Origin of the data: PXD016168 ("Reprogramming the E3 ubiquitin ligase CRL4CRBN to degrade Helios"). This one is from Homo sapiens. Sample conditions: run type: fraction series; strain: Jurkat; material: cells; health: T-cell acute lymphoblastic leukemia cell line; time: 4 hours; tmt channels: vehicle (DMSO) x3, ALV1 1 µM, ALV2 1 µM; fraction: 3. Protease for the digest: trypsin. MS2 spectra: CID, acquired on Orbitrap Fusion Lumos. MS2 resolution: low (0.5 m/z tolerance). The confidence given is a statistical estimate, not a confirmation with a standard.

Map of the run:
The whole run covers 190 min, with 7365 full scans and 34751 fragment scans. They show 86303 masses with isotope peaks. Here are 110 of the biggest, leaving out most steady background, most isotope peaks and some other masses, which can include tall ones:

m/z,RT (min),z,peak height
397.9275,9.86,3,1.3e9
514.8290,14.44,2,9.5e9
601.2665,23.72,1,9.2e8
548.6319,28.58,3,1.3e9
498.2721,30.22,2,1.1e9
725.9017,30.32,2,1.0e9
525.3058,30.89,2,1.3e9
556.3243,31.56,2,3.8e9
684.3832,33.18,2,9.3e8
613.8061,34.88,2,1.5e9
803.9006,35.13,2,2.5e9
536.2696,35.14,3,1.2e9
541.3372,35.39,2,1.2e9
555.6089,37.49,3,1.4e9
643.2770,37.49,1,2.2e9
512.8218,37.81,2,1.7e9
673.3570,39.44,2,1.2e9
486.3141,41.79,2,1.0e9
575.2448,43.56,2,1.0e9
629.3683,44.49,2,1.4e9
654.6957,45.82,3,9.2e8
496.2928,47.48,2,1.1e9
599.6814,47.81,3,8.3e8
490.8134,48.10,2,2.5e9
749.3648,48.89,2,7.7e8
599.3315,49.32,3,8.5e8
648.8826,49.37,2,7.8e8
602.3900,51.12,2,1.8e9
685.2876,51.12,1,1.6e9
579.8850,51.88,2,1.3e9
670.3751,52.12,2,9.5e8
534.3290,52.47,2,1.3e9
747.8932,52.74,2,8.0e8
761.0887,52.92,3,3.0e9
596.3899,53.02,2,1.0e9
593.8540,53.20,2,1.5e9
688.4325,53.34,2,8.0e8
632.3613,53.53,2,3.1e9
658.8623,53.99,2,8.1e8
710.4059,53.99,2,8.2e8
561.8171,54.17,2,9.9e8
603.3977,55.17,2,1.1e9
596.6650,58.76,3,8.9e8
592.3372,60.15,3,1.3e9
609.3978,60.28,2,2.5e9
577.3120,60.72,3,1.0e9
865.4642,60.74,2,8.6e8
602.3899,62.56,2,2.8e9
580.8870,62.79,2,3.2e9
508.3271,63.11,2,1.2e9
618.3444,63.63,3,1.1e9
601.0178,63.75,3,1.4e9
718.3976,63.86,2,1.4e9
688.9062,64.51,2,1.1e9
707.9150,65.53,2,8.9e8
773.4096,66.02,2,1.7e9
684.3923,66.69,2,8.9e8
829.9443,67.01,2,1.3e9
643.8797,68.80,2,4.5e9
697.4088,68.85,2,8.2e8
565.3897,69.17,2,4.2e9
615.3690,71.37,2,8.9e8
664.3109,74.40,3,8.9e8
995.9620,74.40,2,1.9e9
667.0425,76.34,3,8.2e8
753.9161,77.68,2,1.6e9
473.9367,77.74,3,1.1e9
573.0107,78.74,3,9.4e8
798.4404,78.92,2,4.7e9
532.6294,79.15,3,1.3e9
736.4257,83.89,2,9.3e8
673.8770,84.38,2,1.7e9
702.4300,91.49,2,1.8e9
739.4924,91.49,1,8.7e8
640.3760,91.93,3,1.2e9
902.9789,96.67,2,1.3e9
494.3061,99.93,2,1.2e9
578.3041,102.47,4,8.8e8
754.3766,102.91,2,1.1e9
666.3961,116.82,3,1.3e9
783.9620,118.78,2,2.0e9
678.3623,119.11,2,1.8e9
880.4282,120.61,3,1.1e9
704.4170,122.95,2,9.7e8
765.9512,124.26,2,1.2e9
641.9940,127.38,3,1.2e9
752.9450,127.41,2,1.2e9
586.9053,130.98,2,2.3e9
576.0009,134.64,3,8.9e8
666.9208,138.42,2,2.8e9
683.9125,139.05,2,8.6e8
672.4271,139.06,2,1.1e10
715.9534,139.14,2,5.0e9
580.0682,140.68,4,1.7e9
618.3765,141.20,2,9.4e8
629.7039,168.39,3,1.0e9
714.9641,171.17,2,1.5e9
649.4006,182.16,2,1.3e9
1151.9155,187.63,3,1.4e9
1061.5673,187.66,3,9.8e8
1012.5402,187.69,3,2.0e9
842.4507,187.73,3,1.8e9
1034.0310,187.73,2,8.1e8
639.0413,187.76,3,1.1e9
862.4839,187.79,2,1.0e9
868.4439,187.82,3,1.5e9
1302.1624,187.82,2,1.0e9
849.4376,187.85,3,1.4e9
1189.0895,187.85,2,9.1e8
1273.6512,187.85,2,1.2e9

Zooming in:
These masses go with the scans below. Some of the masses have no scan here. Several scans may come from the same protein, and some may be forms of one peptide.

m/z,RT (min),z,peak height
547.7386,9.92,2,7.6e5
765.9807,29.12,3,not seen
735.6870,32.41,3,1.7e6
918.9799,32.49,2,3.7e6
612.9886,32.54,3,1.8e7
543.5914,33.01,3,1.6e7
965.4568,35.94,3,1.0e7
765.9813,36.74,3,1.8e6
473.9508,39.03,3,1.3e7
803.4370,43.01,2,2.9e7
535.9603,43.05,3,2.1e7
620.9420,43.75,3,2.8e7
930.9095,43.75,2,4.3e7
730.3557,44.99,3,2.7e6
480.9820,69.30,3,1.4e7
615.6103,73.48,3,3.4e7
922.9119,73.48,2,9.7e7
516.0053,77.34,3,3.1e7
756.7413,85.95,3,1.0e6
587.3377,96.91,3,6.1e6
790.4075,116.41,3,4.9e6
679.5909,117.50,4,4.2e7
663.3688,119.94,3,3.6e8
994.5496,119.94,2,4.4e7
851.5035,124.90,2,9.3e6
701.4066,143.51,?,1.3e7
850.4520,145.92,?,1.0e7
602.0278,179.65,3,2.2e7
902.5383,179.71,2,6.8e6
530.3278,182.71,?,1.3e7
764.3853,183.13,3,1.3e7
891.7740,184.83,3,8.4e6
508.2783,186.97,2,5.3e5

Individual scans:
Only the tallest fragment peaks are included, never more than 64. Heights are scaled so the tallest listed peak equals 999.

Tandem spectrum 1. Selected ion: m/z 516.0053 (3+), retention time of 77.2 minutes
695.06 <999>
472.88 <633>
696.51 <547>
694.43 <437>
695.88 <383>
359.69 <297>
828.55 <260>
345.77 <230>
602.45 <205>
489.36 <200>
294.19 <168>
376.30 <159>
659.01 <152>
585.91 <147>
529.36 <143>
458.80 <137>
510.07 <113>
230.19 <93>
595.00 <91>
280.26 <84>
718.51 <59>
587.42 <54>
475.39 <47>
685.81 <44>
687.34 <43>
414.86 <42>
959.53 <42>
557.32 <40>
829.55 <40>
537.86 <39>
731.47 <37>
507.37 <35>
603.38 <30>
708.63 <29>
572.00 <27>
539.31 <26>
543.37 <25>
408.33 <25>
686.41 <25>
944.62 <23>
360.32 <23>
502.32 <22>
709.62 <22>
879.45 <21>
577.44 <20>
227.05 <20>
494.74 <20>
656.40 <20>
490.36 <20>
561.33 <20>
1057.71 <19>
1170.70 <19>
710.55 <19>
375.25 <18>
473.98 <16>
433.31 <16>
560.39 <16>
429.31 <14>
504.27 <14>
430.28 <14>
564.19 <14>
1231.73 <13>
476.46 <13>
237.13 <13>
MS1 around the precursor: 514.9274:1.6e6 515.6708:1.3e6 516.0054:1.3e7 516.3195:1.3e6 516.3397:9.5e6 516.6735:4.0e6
Peak annotations:
294.19: b1++
359.69: b2++
376.30: y1+
408.33: b3++
414.86: y5++
472.88: b4++
489.36: y2+
490.36: y2+ M+1
510.07: precursor-H2O+++
529.36: b5++
585.91: b6++
587.42: b1+
602.45: y3+
603.38: y3+ M+1
718.51: b2+
731.47: y4+
828.55: y5+
829.55: y5+ M+1
944.62: b4+
959.53: y6+
1057.71: b5+
1170.70: b6+
Matches: {"[+229.1629]-K[+229.1629]MPEILK[+229.1629]": "99%"}
From: Sororin (CDCA5, Q96FF9)

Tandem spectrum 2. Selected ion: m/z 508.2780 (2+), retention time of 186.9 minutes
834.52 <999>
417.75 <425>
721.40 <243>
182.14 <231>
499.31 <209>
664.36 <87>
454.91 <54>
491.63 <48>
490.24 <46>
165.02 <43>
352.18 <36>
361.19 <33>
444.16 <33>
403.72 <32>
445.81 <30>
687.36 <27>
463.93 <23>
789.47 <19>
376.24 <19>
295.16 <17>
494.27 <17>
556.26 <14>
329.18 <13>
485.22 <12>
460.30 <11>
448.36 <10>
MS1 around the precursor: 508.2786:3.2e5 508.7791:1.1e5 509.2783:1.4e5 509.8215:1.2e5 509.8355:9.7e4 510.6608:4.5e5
Peak annotations:
165.02: y1-NH3+
182.14: y1+
295.16: y2+
352.18: y3+
460.30: b2+
499.31: y4+ or b3-H2O+
664.36: b4+
687.36: y6+
721.40: b5+
834.52: b6+
Matches: {"[+229.1629]-VMGFGLY": "99%"}
From: Cytoplasmic FMR1-interacting protein 2 (CYFIP2, Q96F07) (or a close relative)

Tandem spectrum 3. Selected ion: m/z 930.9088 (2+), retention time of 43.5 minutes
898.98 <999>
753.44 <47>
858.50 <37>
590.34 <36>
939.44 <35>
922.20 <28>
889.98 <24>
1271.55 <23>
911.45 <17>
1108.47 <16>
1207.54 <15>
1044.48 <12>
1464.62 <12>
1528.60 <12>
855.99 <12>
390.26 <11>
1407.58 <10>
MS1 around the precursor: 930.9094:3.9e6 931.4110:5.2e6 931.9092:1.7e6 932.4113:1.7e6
Peak annotations:
390.26: b1+
590.34: b3+
753.44: b4+
911.45: a5+
922.20: precursor-H2O++
939.44: b5+
1108.47: y9+
1271.55: y10+
1528.60: b10+
Matches: {"[+229.1629]-C[+57.0215]AEYWPSM[+15.9949]EEGTR": "90%"}
From: Receptor-type tyrosine-protein phosphatase C (PTPRC, P08575)

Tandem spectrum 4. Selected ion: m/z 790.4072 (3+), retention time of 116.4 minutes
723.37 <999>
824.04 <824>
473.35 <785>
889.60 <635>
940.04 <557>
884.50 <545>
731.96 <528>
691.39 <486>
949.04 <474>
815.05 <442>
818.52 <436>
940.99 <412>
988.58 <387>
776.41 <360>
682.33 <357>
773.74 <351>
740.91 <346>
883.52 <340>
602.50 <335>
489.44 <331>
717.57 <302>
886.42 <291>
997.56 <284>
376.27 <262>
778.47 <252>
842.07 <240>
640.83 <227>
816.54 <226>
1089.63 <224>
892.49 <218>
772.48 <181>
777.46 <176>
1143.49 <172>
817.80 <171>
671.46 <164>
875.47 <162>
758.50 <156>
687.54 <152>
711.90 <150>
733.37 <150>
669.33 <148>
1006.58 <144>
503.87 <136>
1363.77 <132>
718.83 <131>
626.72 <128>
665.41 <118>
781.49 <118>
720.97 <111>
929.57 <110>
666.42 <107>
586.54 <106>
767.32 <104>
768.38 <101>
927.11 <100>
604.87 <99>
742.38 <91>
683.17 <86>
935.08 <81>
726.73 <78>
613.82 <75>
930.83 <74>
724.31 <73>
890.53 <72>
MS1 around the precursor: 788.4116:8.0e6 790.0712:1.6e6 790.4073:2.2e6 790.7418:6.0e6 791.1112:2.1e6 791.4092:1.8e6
Peak annotations:
376.27: y1+
489.44: y2+
602.50: y3+
604.87: y9-H2O++
613.82: y9++
640.83: b8++
682.33: b9-H2O++
691.39: b9++
717.57: y4+
723.37: b4+
724.31: b4+ M+1
731.96: b10-H2O++
740.91: b10++
742.38: y11++
776.41: b11++
818.52: y5+
824.04: y12++
875.47: b13-H2O++
884.50: b13++
886.42: b5+
889.60: y6+
890.53: y6+ M+1
988.58: y7+
997.56: b15++
1089.63: y8+
1143.49: b7+
Matches: {"[+229.1629]-C[+57.0215]FADYPC[+57.0215]HTVATDILK[+229.1629]": "99%"}
From: CCR4-NOT transcription complex subunit 1 (CNOT1, A5YKK6)

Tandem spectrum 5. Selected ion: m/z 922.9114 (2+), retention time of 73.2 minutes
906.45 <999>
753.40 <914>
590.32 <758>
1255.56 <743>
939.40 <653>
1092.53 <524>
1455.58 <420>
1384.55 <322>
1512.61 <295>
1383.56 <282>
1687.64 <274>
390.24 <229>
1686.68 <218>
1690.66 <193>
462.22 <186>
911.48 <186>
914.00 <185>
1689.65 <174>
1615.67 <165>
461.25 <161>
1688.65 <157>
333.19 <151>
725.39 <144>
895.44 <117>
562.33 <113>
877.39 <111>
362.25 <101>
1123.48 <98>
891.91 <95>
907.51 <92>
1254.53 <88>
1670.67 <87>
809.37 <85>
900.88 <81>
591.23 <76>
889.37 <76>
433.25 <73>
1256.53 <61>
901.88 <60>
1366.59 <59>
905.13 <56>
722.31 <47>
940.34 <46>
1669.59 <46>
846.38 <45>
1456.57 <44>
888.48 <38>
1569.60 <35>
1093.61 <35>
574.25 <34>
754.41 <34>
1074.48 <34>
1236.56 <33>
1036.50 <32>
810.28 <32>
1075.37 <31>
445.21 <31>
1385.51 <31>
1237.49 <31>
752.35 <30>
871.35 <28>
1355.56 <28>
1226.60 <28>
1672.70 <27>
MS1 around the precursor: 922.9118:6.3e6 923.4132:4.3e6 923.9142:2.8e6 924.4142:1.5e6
Compared with scan 3, this peptide measures about 15.99 Da lighter. Shared peaks include that scan's b1+, b3+, b4+ and b5+. Shifted by that mass: scan 3's b10+ to 1512.61, y9+ to 1092.53, y10+ to 1255.56.
Peak annotations:
333.19: y3+
362.25: a1+
390.24: b1+
433.25: a2+
445.21: y4-NH3+
461.25: b2+
462.22: y4+
562.33: a3+
574.25: y5-NH3+
590.32: b3+
722.31: y6+
725.39: a4+
753.40: b4+
754.41: b4+ M+1
809.37: y7+
810.28: y7+ M+1
888.48: y8-H2O+
889.37: y8-NH3+
906.45: y8+
907.51: y8+ M+1
911.48: a5+
914.00: precursor-H2O++
939.40: b5+
940.34: b5+ M+1
1036.50: b6+
1074.48: y9-H2O+
1092.53: y9+
1093.61: y9+ M+1
1123.48: b7+
1226.60: a8+
1236.56: b8-H2O+
1254.53: b8+
1255.56: y10+
1256.53: y10+ M+1
1355.56: a9+
1366.59: y11-H2O+
1383.56: b9+
1384.55: y11+
1385.51: y11+ M+1
1455.58: y12+
1456.57: y12+ M+1
1512.61: b10+
1569.60: b11+
1670.67: b12+
Matches: {"[+229.1629]-C[+57.0215]AEYWPSMEEGTR": "99%"}
From: Receptor-type tyrosine-protein phosphatase C (PTPRC, P08575)

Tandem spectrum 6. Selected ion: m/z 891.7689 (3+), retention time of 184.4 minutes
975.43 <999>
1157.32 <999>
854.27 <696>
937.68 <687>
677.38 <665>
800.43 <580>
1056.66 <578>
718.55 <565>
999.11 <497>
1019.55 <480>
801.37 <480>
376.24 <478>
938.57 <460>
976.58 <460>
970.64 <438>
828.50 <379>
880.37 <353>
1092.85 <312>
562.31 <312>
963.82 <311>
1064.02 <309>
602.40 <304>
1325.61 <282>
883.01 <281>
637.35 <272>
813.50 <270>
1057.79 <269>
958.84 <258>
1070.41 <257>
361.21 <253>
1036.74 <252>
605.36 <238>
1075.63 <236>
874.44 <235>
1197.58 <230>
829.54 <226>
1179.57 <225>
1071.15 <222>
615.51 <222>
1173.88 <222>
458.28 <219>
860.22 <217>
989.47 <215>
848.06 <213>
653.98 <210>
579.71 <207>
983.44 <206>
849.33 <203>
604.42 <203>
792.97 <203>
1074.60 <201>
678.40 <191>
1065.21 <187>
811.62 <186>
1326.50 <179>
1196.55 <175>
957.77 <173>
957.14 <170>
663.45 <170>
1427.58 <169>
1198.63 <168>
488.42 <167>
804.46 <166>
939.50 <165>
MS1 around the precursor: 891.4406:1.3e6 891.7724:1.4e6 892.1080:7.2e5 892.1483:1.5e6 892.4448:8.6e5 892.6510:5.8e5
Peak annotations: nothing assigned
Matches: unassigned

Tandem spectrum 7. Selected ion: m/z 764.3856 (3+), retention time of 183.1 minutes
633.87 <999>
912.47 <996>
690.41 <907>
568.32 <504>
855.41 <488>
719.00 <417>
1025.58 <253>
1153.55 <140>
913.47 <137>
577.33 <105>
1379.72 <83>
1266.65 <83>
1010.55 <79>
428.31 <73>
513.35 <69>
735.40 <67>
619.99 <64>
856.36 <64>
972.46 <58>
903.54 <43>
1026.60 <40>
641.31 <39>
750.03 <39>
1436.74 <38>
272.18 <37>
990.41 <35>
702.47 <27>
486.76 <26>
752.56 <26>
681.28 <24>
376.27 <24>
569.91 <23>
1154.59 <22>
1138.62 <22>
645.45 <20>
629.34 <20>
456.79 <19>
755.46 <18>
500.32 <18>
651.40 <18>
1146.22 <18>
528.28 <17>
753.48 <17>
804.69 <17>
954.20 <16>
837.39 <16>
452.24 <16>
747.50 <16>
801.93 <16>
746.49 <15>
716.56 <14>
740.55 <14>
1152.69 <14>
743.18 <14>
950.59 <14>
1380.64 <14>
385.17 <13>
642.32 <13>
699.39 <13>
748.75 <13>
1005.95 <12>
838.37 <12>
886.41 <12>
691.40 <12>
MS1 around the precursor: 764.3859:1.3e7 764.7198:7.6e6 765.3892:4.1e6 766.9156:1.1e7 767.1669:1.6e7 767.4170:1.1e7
Peak annotations:
272.18: y2+
428.31: y7++
513.35: y9++
569.91: y10++
577.33: b8++
633.87: b9++
681.28: b10-H2O++
690.41: b10++
719.00: b11++
735.40: b4+
855.41: y7+
856.36: y7+ M+1
903.54: b6+
912.47: y8+
913.47: y8+ M+1
972.46: b7-H2O+
990.41: b7+
1010.55: b16++
1025.58: y9+
1026.60: y9+ M+1
1138.62: y10+
1153.55: b8+
1154.59: b8+ M+1
1266.65: b9+
1379.72: b10+
1380.64: b10+ M+1
1436.74: b11+
Matches: {"[+229.1629]-DQFDPASYIIGPEEDLPR": "99%"}
From: GATA zinc finger domain-containing protein 1 (GATAD1, Q8WUU5)

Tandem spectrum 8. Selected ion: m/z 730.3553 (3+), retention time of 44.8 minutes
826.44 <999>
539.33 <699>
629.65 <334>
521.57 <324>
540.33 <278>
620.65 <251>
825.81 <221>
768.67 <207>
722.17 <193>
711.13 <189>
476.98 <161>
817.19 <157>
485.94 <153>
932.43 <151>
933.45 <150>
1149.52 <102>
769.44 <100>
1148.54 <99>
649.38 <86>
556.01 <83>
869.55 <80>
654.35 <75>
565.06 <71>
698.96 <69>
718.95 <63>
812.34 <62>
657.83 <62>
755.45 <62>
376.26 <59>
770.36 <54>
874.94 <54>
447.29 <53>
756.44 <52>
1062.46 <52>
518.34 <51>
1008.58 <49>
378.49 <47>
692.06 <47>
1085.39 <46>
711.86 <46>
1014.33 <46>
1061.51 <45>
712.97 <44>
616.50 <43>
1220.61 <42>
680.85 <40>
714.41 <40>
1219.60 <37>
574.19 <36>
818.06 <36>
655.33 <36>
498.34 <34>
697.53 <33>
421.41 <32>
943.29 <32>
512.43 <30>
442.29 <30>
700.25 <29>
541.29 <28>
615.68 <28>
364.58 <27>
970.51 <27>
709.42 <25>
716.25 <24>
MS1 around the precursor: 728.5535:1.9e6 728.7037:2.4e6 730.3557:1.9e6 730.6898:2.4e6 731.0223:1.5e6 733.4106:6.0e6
Peak annotations:
442.29: y4+
485.94: b7++
498.34: b2+
521.57: b8++
539.33: y5+
540.33: y5+ M+1
556.01: b9-H2O++
620.65: b10-H2O++ or b10-NH3++
629.65: b10++
654.35: y6+
655.33: y6+ M+1
711.13: b11++
755.45: b5+
768.67: b12++
817.19: b13-H2O++ or b13-NH3++
825.81: b13++
932.43: y8+
970.51: b7+
1061.51: y9+
1148.54: y10+
1219.60: y11+
Matches: {"[+229.1629]-MHSGISQASEYDDPPGLR": "99%"}
From: CCR4-NOT transcription complex subunit 1 (CNOT1, A5YKK6)

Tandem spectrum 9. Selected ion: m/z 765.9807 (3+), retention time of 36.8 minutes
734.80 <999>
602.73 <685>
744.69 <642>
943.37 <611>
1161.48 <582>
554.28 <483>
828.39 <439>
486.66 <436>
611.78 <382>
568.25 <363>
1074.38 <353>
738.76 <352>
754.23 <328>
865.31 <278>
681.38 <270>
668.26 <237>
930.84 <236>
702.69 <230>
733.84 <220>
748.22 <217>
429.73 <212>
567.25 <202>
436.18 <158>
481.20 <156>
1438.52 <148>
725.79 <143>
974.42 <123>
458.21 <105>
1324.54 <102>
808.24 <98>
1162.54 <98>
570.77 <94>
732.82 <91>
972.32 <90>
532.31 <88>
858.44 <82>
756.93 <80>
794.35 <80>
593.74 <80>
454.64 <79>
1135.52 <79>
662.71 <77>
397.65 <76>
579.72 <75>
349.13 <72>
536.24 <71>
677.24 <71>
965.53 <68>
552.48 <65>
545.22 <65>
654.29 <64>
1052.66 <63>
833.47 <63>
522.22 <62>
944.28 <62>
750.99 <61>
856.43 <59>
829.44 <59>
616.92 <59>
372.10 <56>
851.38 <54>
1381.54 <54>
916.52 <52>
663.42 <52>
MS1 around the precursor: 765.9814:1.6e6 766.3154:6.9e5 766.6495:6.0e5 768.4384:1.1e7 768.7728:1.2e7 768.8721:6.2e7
Peak annotations:
349.13: y3+
372.10: b5++
429.73: b6++
436.18: y4+
458.21: b7++
481.20: b3+
486.66: b8++
567.25: y5+
568.25: b9++
602.73: b10-H2O++
611.78: b10++
662.71: y11++
668.26: b11-H2O++
677.24: b11++
681.38: y6+
725.79: b12-H2O++
734.80: b12++
808.24: b13++
828.39: y7+
829.44: y7+ M+1
856.43: b14-H2O++
858.44: b6+
865.31: b14++
930.84: b15++
943.37: y8+
944.28: y8+ M+1
965.53: b16-H2O++
972.32: b8+
974.42: b16++
1074.38: y9+
1135.52: b9+
1161.48: y10+
1162.54: y10+ M+1
1324.54: y11+
1381.54: y12+
1438.52: y13+
Matches: {"[+229.1629]-GGHM[+15.9949]DDGGYSMN[+0.9840]FNMSSSR": "99%"}
From: RNA-binding motif protein, X chromosome (RBMX, P38159) (or a close relative)

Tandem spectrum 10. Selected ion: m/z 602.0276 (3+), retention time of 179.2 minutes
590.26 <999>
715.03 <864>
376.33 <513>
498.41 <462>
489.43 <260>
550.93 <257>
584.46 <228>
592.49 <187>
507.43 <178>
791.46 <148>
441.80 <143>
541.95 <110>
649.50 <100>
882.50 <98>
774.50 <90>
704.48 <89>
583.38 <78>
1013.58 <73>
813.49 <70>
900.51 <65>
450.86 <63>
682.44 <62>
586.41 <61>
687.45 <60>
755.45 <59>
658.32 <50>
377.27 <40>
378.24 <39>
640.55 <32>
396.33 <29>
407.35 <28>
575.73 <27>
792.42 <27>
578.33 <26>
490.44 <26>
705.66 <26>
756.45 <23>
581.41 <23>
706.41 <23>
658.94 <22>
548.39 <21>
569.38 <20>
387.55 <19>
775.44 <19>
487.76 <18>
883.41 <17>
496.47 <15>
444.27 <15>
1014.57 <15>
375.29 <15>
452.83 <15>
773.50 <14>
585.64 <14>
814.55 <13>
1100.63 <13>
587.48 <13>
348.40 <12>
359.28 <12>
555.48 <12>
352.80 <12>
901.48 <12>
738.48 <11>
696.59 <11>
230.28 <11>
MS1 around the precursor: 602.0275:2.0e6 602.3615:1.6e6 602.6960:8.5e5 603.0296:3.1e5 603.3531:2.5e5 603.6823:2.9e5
Peak annotations:
376.33: y1+
377.27: y1+ M+1
396.33: y5++
441.80: b6-H2O++
450.86: b6++
489.43: y2+
490.44: y2+ M+1
498.41: b7-H2O++
507.43: b7++
541.95: b8-H2O++
550.93: b8++
569.38: b3+
586.41: y3-NH3+
587.48: y3-NH3+ M+1
592.49: b9-H2O++
649.50: b10-H2O++
658.32: b10++
682.44: b4+
687.45: y4-NH3+
704.48: y4+
705.66: y4+ M+1
715.03: b11++
774.50: y5-NH3+
775.44: y5-NH3+ M+1
791.46: y5+
792.42: y5+ M+1
813.49: b5+
814.55: b5+ M+1
882.50: b6-H2O+
883.41: b6-H2O+ M+1
900.51: b6+
901.48: b6+ M+1
1013.58: b7+
1014.57: b7+ M+1
1100.63: b8+
Matches: {"[+229.1629]-EPLLMSISTNLK[+229.1629]": "99%"}
From: CCR4-NOT transcription complex subunit 1 (CNOT1, A5YKK6)

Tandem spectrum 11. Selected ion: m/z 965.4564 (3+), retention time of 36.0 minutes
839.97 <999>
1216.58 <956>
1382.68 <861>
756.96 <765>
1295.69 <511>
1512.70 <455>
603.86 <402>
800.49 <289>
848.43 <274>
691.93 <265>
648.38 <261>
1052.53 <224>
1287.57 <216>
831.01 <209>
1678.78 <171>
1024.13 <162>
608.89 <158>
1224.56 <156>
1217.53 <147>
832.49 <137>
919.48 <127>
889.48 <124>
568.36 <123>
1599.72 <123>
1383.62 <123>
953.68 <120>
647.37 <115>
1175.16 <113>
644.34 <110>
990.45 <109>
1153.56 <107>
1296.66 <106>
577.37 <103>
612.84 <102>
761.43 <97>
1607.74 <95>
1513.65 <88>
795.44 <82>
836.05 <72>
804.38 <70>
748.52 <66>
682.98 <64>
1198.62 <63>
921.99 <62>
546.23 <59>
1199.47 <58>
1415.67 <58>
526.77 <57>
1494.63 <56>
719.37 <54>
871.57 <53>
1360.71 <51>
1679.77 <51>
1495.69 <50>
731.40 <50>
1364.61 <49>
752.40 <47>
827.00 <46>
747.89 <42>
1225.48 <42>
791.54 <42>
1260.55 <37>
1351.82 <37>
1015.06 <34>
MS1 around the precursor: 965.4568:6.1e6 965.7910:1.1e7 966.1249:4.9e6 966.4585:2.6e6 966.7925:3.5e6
Peak annotations:
526.77: b7++
546.23: y5+
577.37: a3+
608.89: y12++
612.84: b9++
644.34: y13++
647.37: y6+
648.38: b10++
691.93: b11++
719.37: b4+
747.89: y15-H2O++
756.96: y15++
761.43: y7+
791.54: y16-H2O++
795.44: b13-H2O++
800.49: y16++
827.00: y17-H2O++
831.01: b14-H2O++
832.49: b5+
836.05: y17++
839.97: b14++
848.43: y8+
889.48: b6+
919.48: y9+
921.99: y19++
990.45: y10+
1015.06: b18-H2O++
1024.13: b18++
1052.53: b7+
1153.56: b8+
1175.16: b21++
1198.62: y12-H2O+
1199.47: y12-H2O+ M+1
1216.58: y12+
1217.53: y12+ M+1
1224.56: b9+
1225.48: b9+ M+1
1260.55: b23++
1287.57: y13+
1295.69: b10+
1296.66: b10+ M+1
1351.82: b25-H2O++
1360.71: b25++
1364.61: b11-H2O+
1382.68: b11+
1383.62: b11+ M+1
1415.67: y14+
1494.63: y15-H2O+
1512.70: y15+
1513.65: y15+ M+1
1599.72: y16+
1607.74: b13+
1678.78: b14+
1679.77: b14+ M+1
Matches: {"[+229.1629]-SC[+57.0215]QNLGYTAASPQAPEAASNTGNAER": "99%"}
From: SH2 domain-containing protein 2A (SH2D2A, Q9NP31)

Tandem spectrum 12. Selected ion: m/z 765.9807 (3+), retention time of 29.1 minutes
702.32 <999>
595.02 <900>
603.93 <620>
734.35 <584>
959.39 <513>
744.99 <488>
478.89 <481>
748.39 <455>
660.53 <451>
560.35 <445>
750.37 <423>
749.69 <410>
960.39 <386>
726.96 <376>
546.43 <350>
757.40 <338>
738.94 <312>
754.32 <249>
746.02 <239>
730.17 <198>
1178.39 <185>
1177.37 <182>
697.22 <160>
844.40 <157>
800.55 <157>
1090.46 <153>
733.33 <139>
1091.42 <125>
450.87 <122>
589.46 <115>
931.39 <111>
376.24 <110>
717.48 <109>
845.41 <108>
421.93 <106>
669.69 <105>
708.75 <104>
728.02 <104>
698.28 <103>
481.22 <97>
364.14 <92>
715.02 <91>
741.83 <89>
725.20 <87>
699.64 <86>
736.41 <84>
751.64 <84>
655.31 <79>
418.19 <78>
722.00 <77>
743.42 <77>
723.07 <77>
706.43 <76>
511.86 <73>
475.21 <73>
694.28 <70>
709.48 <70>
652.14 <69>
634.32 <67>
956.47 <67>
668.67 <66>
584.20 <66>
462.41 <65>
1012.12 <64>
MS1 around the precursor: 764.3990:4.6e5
Peak annotations:
364.14: b5++
418.19: y4-H2O+
421.93: b6++
478.89: b8++
481.22: b3+
560.35: b9++
584.20: a4+
589.46: y10++
603.93: b10++
669.69: b11++
697.22: y6+
699.64: y12++
726.96: b12++
800.55: b13++
844.40: y7+
845.41: y7+ M+1
956.47: b8+
959.39: y8+
960.39: y8+ M+1
1090.46: y9+
1091.42: y9+ M+1
1177.37: y10+
Matches: {"[+229.1629]-GGHMDDGGYSMN[+0.9840]FNM[+15.9949]SSSR": "95%"}
From: RNA-binding motif protein, X chromosome (RBMX, P38159) (or a close relative)

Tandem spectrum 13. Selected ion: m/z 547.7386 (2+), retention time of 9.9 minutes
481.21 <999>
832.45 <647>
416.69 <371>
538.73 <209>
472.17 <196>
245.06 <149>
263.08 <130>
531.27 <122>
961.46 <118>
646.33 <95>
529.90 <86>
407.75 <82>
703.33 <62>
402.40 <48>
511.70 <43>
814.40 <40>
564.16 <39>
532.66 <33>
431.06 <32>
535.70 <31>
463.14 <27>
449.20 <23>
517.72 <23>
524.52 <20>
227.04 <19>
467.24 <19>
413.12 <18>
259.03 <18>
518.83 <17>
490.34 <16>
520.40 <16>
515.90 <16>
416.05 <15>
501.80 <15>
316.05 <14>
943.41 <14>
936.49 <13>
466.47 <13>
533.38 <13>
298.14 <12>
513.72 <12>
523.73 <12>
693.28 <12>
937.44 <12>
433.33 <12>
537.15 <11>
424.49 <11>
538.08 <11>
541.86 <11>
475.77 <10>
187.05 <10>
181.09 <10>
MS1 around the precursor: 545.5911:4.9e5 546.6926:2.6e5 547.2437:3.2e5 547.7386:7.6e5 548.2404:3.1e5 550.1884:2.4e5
Peak annotations:
245.06: y2-H2O+
263.08: y2+
402.40: b2+
431.06: y4-H2O+
449.20: y4+
531.27: b3+
538.73: precursor-H2O++
564.16: y5+
646.33: b4+
703.33: b5+
814.40: b6-H2O+
832.45: b6+
961.46: b7+
Matches: {"[+229.1629]-ATEDGEED": "99%"}
From: DNA replication licensing factor MCM2 (MCM2, P49736) (or a close relative)

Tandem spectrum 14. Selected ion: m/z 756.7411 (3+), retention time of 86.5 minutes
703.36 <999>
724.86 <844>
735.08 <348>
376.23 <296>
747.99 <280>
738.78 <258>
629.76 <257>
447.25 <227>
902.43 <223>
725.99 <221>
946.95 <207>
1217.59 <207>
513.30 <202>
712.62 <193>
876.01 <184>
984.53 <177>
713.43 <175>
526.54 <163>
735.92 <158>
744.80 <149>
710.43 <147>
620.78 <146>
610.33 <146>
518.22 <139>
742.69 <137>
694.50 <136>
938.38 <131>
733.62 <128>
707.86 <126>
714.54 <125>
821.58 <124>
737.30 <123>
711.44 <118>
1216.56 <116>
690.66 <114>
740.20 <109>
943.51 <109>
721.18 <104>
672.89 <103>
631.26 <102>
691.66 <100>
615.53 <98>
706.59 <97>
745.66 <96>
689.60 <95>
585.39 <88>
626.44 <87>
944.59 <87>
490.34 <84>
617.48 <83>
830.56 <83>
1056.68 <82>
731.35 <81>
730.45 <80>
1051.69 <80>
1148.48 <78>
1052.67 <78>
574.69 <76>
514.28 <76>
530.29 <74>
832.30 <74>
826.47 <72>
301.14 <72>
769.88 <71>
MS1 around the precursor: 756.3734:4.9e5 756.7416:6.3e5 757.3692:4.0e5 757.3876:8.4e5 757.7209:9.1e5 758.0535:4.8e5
Peak annotations:
301.14: b1+
376.23: y1+
513.30: y2+
514.28: y2+ M+1
526.54: y7++
626.44: y3+
710.43: b5+
821.58: b13++
946.95: b15++
1051.69: y7+
1056.68: b8+
1216.56: b9+
Matches: {"[+229.1629]-APAQLC[+57.0215]EGC[+57.0215]PLQSLHK[+229.1629] as its M+1 isotope": "98%"}
From: TBC1 domain family member 1 (TBC1D1, Q86TI0)

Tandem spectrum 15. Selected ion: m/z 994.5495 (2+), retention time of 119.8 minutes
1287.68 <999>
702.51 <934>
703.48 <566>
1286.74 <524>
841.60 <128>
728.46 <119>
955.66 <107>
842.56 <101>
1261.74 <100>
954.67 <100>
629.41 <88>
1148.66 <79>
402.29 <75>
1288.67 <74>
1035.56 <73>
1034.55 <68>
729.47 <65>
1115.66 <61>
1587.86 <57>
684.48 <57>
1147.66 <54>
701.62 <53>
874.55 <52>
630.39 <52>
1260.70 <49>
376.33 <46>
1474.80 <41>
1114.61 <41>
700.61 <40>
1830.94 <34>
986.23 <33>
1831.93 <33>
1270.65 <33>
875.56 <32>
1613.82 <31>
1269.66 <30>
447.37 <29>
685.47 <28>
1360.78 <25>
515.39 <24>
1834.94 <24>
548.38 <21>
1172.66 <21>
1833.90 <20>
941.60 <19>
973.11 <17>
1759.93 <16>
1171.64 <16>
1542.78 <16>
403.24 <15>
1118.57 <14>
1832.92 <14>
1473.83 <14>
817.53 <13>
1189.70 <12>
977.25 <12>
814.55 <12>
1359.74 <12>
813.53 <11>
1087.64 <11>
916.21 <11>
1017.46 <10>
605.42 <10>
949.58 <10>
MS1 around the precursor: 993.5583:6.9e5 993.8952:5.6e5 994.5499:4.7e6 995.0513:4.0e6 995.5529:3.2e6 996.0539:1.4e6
Peak annotations:
376.33: y1+
402.29: b2+
403.24: b2+ M+1
447.37: y2+
515.39: b3+
548.38: y3+
605.42: y4+
629.41: b4+
684.48: y5-H2O+
700.61: a5+
702.51: y5+
728.46: b5+
729.47: b5+ M+1
817.53: y6+
841.60: b6+
874.55: y7+
875.56: y7+ M+1
954.67: b7+
1034.55: y8+
1114.61: b8+
1147.66: y9+
1260.70: y10+
1269.66: b10-NH3+
1286.74: b10+
Matches: {"[+229.1629]-GDINVLLC[+57.0215]GDPGTAK[+229.1629]": "99%"}
From: DNA replication licensing factor MCM2 (MCM2, P49736)

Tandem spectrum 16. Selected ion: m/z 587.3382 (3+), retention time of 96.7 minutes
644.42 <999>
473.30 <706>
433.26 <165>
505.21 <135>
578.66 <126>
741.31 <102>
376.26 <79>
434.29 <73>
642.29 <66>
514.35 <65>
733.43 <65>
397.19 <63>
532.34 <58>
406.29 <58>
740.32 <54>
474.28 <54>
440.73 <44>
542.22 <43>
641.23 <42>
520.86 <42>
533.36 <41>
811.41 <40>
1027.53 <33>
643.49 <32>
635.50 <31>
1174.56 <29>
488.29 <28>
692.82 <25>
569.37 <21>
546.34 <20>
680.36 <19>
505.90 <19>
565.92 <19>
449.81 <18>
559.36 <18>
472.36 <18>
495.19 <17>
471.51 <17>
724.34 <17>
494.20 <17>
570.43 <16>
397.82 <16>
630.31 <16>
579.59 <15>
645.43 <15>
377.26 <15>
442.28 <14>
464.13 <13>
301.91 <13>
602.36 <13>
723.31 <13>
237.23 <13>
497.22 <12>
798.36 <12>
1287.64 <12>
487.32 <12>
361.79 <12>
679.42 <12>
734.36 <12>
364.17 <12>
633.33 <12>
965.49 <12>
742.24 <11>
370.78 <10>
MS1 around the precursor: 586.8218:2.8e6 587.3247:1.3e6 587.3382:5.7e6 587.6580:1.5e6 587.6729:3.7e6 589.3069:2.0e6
Peak annotations:
376.26: y1+
377.26: y1+ M+1
397.19: b6-H2O++
406.29: b6++
440.73: b7-H2O++
473.30: y2+
474.28: y2+ M+1
505.21: b8-H2O++
542.22: b3+
569.37: y3-NH3+
578.66: b9-H2O++
635.50: b10-H2O++
644.42: b10++
692.82: b11++
733.43: y4+
734.36: y4+ M+1
740.32: b5+
811.41: b6+
1027.53: b8+
1174.56: b9+
1287.64: b10+
Matches: {"[+229.1629]-TPNPTASEFIPK[+229.1629]": "99%"}
From: PAN2-PAN3 deadenylation complex subunit PAN3 (PAN3, Q58A45)

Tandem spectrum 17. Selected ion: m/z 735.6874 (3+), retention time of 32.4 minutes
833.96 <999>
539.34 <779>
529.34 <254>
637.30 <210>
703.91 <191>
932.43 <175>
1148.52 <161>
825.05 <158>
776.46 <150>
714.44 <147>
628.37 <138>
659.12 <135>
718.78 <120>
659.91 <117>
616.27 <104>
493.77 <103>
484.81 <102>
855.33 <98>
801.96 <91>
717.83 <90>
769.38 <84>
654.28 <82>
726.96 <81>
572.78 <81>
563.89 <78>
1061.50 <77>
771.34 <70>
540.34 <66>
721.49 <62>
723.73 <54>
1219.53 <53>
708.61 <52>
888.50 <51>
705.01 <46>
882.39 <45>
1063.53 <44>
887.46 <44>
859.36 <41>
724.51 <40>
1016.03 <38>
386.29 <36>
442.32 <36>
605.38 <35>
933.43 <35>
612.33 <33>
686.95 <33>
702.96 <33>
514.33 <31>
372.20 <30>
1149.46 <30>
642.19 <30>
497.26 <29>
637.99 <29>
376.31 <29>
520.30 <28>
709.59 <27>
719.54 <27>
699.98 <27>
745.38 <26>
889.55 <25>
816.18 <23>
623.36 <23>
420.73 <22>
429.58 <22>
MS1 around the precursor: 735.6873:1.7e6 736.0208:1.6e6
Against scan 8, the neutral mass is about 16.00 Da heavier. Shared peaks include that scan's y4+, y5+, y6+, y8+, y9+, y10+ and y11+. Moved by the same mass, divided by the ion's charge: scan 8's b2+ to 514.33, b5+ to 771.34, b7++ to 493.77, b8++ to 529.34, b11++ to 718.78.
Peak annotations:
386.29: b5++
442.32: y4+
493.77: b7++
514.33: b2+
529.34: b8++
539.34: y5+
540.34: y5+ M+1
572.78: b9++
628.37: b10-H2O++
637.30: b10++ or y6-NH3+
654.28: y6+
717.83: y13++
718.78: b11++
769.38: y7+
771.34: b5+
776.46: b12++
825.05: b13-H2O++
833.96: b13++
882.39: b14++
932.43: y8+
933.43: y8+ M+1
1016.03: b17++
1061.50: y9+
1148.52: y10+
1149.46: y10+ M+1
1219.53: y11+
Matches: {"[+229.1629]-M[+15.9949]HSGISQASEYDDPPGLR": "99%"}
From: CCR4-NOT transcription complex subunit 1 (CNOT1, A5YKK6)

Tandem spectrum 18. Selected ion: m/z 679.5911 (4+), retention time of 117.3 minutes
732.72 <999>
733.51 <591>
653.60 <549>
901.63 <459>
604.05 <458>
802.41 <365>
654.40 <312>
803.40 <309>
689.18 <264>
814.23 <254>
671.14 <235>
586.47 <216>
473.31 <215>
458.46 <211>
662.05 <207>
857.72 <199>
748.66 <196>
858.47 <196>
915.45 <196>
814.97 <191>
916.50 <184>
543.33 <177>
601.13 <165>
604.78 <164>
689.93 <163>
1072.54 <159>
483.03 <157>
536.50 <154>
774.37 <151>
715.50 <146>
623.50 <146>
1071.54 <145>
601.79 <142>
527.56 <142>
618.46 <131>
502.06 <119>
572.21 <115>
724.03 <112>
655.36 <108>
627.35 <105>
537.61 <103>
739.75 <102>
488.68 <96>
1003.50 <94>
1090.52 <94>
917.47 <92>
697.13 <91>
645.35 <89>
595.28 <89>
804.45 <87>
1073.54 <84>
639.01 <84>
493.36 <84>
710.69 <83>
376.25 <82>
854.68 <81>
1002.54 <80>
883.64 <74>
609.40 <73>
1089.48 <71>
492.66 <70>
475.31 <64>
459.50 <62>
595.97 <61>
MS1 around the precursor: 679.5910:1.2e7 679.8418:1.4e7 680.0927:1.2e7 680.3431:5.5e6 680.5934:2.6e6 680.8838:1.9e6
Peak annotations:
376.25: y1+
473.31: y2+
604.05: y8++
627.35: a3+
653.60: y9++
689.18: y10++
732.72: y11++
802.41: b4+
814.23: y12++
857.72: y13++
915.45: b5+
1002.54: b6+
1071.54: b7-H2O+
1089.48: b7+
Matches: {"[+229.1629]-YFDFLSSYSAVNQGHC[+57.0215]HPK[+229.1629]": "99%"}
From: Ornithine aminotransferase, mitochondrial (OAT, P04181)

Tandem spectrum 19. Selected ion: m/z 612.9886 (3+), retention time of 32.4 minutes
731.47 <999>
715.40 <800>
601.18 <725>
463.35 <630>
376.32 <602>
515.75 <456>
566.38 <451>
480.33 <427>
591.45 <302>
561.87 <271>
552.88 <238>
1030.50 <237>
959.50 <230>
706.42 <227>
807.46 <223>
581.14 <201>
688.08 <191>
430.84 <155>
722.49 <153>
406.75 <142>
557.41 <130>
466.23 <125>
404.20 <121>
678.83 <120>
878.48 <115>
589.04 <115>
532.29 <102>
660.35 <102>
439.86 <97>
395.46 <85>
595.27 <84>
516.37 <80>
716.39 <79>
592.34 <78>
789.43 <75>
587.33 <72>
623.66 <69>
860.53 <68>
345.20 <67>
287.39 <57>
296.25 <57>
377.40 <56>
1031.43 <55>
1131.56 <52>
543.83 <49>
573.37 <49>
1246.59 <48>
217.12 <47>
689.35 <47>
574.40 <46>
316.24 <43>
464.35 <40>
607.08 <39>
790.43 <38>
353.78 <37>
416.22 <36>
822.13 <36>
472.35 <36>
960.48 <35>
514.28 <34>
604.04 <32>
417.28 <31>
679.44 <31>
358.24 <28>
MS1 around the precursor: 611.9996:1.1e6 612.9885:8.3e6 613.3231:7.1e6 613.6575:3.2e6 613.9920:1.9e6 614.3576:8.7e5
Peak annotations:
296.25: y3++
316.24: a1+
353.78: y4++
376.32: y1+
377.40: y1+ M+1
404.20: y5++
406.75: b6++
430.84: y6-H2O++
439.86: y6++
463.35: y2+
464.35: y2+ M+1
472.35: b3+
480.33: b7++
515.75: b8++
552.88: y8-H2O++
557.41: b9-H2O++
561.87: y8++
566.38: b9++
573.37: y3-H2O+
587.33: b4+
591.45: y3+
592.34: y3+ M+1
678.83: b11-H2O++
688.08: b11++
689.35: y4-NH3+
706.42: y4+
715.40: b5+
716.39: b5+ M+1
722.49: b12-H2O++
731.47: b12++
789.43: y5-H2O+
807.46: y5+
860.53: y6-H2O+
878.48: y6+
959.50: b7+
960.48: b7+ M+1
1030.50: b8+
1031.43: b8+ M+1
1131.56: b9+
1246.59: b10+
Matches: {"[+229.1629]-NGADQPFATDQSK[+229.1629]": "99%"}
From: Oxysterol-binding protein-related protein 11 (OSBPL11, Q9BXB4)

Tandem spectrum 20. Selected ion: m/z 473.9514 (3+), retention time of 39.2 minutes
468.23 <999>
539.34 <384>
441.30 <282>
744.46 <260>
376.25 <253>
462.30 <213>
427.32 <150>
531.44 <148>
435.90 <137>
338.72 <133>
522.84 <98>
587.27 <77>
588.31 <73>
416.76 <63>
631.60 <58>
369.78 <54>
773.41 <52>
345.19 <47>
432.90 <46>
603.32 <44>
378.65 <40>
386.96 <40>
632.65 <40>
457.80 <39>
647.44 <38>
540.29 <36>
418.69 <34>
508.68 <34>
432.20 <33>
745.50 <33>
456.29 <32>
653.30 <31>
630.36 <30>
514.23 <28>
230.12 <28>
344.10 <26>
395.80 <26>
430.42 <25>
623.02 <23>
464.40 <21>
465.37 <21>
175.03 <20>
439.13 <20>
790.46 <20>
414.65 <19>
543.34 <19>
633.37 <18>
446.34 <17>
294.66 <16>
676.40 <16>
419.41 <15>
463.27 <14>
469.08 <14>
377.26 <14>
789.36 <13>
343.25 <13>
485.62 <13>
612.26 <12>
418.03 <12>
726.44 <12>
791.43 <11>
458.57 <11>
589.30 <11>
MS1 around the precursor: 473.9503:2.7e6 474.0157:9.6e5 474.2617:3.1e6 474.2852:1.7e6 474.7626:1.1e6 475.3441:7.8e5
Peak annotations:
338.72: y3++
376.25: y1+
377.26: y1+ M+1
395.80: y4++
441.30: b6++
468.23: precursor-H2O+++
522.84: b7++
539.34: y2+
540.29: y2+ M+1
630.36: b4+
744.46: b5+
745.50: b5+ M+1
Matches: {"[+229.1629]-ISLSNHYK[+229.1629]": "99%"}
From: Oxysterol-binding protein-related protein 11 (OSBPL11, Q9BXB4)

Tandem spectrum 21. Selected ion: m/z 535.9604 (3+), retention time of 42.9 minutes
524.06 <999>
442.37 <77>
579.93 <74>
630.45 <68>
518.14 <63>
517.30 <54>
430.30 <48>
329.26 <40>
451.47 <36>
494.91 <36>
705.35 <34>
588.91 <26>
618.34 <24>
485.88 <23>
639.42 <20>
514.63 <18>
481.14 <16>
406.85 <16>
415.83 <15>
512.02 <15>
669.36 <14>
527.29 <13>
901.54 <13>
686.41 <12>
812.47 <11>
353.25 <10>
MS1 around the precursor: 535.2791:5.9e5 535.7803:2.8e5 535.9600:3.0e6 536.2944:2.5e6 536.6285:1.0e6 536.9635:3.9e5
Peak annotations:
329.26: y3+
430.30: y4+
442.37: b7-H2O++
451.47: b7++
485.88: b8-H2O++
494.91: b8++
579.93: b10-H2O++
588.91: b10++
618.34: y6+
630.45: b11-H2O++
686.41: b4+
705.35: y7+
901.54: b7+
Matches: {"[+229.1629]-LETLGSASTSTPGR": "90%"}
From: Sororin (CDCA5, Q96FF9)

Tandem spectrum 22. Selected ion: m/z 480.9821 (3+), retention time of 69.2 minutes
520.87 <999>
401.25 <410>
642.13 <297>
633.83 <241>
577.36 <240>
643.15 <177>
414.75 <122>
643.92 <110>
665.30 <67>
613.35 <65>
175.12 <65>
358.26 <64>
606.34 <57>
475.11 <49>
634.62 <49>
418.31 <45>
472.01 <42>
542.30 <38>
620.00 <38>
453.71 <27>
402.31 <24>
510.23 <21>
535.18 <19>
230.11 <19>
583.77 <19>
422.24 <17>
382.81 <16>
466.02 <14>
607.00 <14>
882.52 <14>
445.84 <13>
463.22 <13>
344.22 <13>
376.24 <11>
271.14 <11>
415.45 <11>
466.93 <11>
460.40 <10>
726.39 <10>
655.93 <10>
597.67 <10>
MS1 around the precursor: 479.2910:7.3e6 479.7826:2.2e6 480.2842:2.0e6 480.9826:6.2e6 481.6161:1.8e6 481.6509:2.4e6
Peak annotations:
175.12: y1+
358.26: b1+
401.25: y3+
402.31: y3+ M+1
414.75: b3++
475.11: precursor-H2O+++
520.87: b5++
542.30: y7++
577.36: b6++
613.35: y5+
633.83: b7++
Matches: {"[+229.1629]-QK[+229.1629]LPDLLR": "99%"}
From: CCR4-NOT transcription complex subunit 1 (CNOT1, A5YKK6)

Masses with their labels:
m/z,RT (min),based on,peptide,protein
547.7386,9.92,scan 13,[+229.1629]-ATEDGEED,MCM2 (or a close relative)
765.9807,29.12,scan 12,[+229.1629]-GGHMDDGGYSMN[+0.9840]FNM[+15.9949]SSSR,RBMX (or a close relative)
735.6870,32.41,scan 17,[+229.1629]-M[+15.9949]HSGISQASEYDDPPGLR,CNOT1
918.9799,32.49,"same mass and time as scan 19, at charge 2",[+229.1629]-NGADQPFATDQSK[+229.1629],OSBPL11
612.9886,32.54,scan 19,[+229.1629]-NGADQPFATDQSK[+229.1629],OSBPL11
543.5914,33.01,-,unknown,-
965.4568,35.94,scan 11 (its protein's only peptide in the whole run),[+229.1629]-SC[+57.0215]QNLGYTAASPQAPEAASNTGNAER,SH2D2A (rests on one peptide)
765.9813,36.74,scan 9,[+229.1629]-GGHM[+15.9949]DDGGYSMN[+0.9840]FNMSSSR,RBMX (or a close relative)
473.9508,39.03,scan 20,[+229.1629]-ISLSNHYK[+229.1629],OSBPL11
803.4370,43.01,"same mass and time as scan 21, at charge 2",[+229.1629]-LETLGSASTSTPGR,CDCA5
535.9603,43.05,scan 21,[+229.1629]-LETLGSASTSTPGR,CDCA5
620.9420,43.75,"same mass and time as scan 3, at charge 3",[+229.1629]-C[+57.0215]AEYWPSM[+15.9949]EEGTR,PTPRC
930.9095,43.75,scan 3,[+229.1629]-C[+57.0215]AEYWPSM[+15.9949]EEGTR,PTPRC
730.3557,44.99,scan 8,[+229.1629]-MHSGISQASEYDDPPGLR,CNOT1
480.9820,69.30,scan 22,[+229.1629]-QK[+229.1629]LPDLLR,CNOT1
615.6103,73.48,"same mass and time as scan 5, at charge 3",[+229.1629]-C[+57.0215]AEYWPSMEEGTR,PTPRC
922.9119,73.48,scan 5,[+229.1629]-C[+57.0215]AEYWPSMEEGTR,PTPRC
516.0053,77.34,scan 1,[+229.1629]-K[+229.1629]MPEILK[+229.1629],CDCA5
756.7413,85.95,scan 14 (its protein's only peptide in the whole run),[+229.1629]-APAQLC[+57.0215]EGC[+57.0215]PLQSLHK[+229.1629] as its M+1 isotope,TBC1D1 (rests on one peptide)
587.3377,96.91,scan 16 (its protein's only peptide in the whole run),[+229.1629]-TPNPTASEFIPK[+229.1629],PAN3 (rests on one peptide)
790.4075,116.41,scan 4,[+229.1629]-C[+57.0215]FADYPC[+57.0215]HTVATDILK[+229.1629],CNOT1
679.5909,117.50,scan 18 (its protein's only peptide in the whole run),[+229.1629]-YFDFLSSYSAVNQGHC[+57.0215]HPK[+229.1629],OAT (rests on one peptide)
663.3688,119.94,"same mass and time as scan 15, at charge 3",[+229.1629]-GDINVLLC[+57.0215]GDPGTAK[+229.1629],MCM2
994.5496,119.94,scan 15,[+229.1629]-GDINVLLC[+57.0215]GDPGTAK[+229.1629],MCM2
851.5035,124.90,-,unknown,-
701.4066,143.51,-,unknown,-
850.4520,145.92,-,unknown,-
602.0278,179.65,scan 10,[+229.1629]-EPLLMSISTNLK[+229.1629],CNOT1
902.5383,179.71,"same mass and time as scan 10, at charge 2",[+229.1629]-EPLLMSISTNLK[+229.1629],CNOT1
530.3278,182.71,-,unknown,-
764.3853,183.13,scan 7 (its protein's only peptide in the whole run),[+229.1629]-DQFDPASYIIGPEEDLPR,GATAD1 (rests on one peptide)
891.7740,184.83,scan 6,unknown,-
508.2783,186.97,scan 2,[+229.1629]-VMGFGLY,CYFIP2 (or a close relative)

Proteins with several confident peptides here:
- Scans 1 and 21: 2 peptides of Sororin (CDCA5, Q96FF9). These scans cover residues 149-162 and 221-227 of its 252 residues.
- Scans 4, 8, 10, 17 and 22: 4 peptides of CCR4-NOT transcription complex subunit 1 (CNOT1, A5YKK6). These scans cover residues 151-158, 420-435, 1459-1470 and 1832-1849 of its 2376 residues.
- Scans 13 and 15: 2 peptides of DNA replication licensing factor MCM2 (MCM2, P49736). These scans cover residues 157-164 and 515-529 of its 904 residues. 1 of the peptides could also come from a close relative.
- Scans 19 and 20: 2 peptides of Oxysterol-binding protein-related protein 11 (OSBPL11, Q9BXB4). These scans cover residues 300-320 of its 747 residues.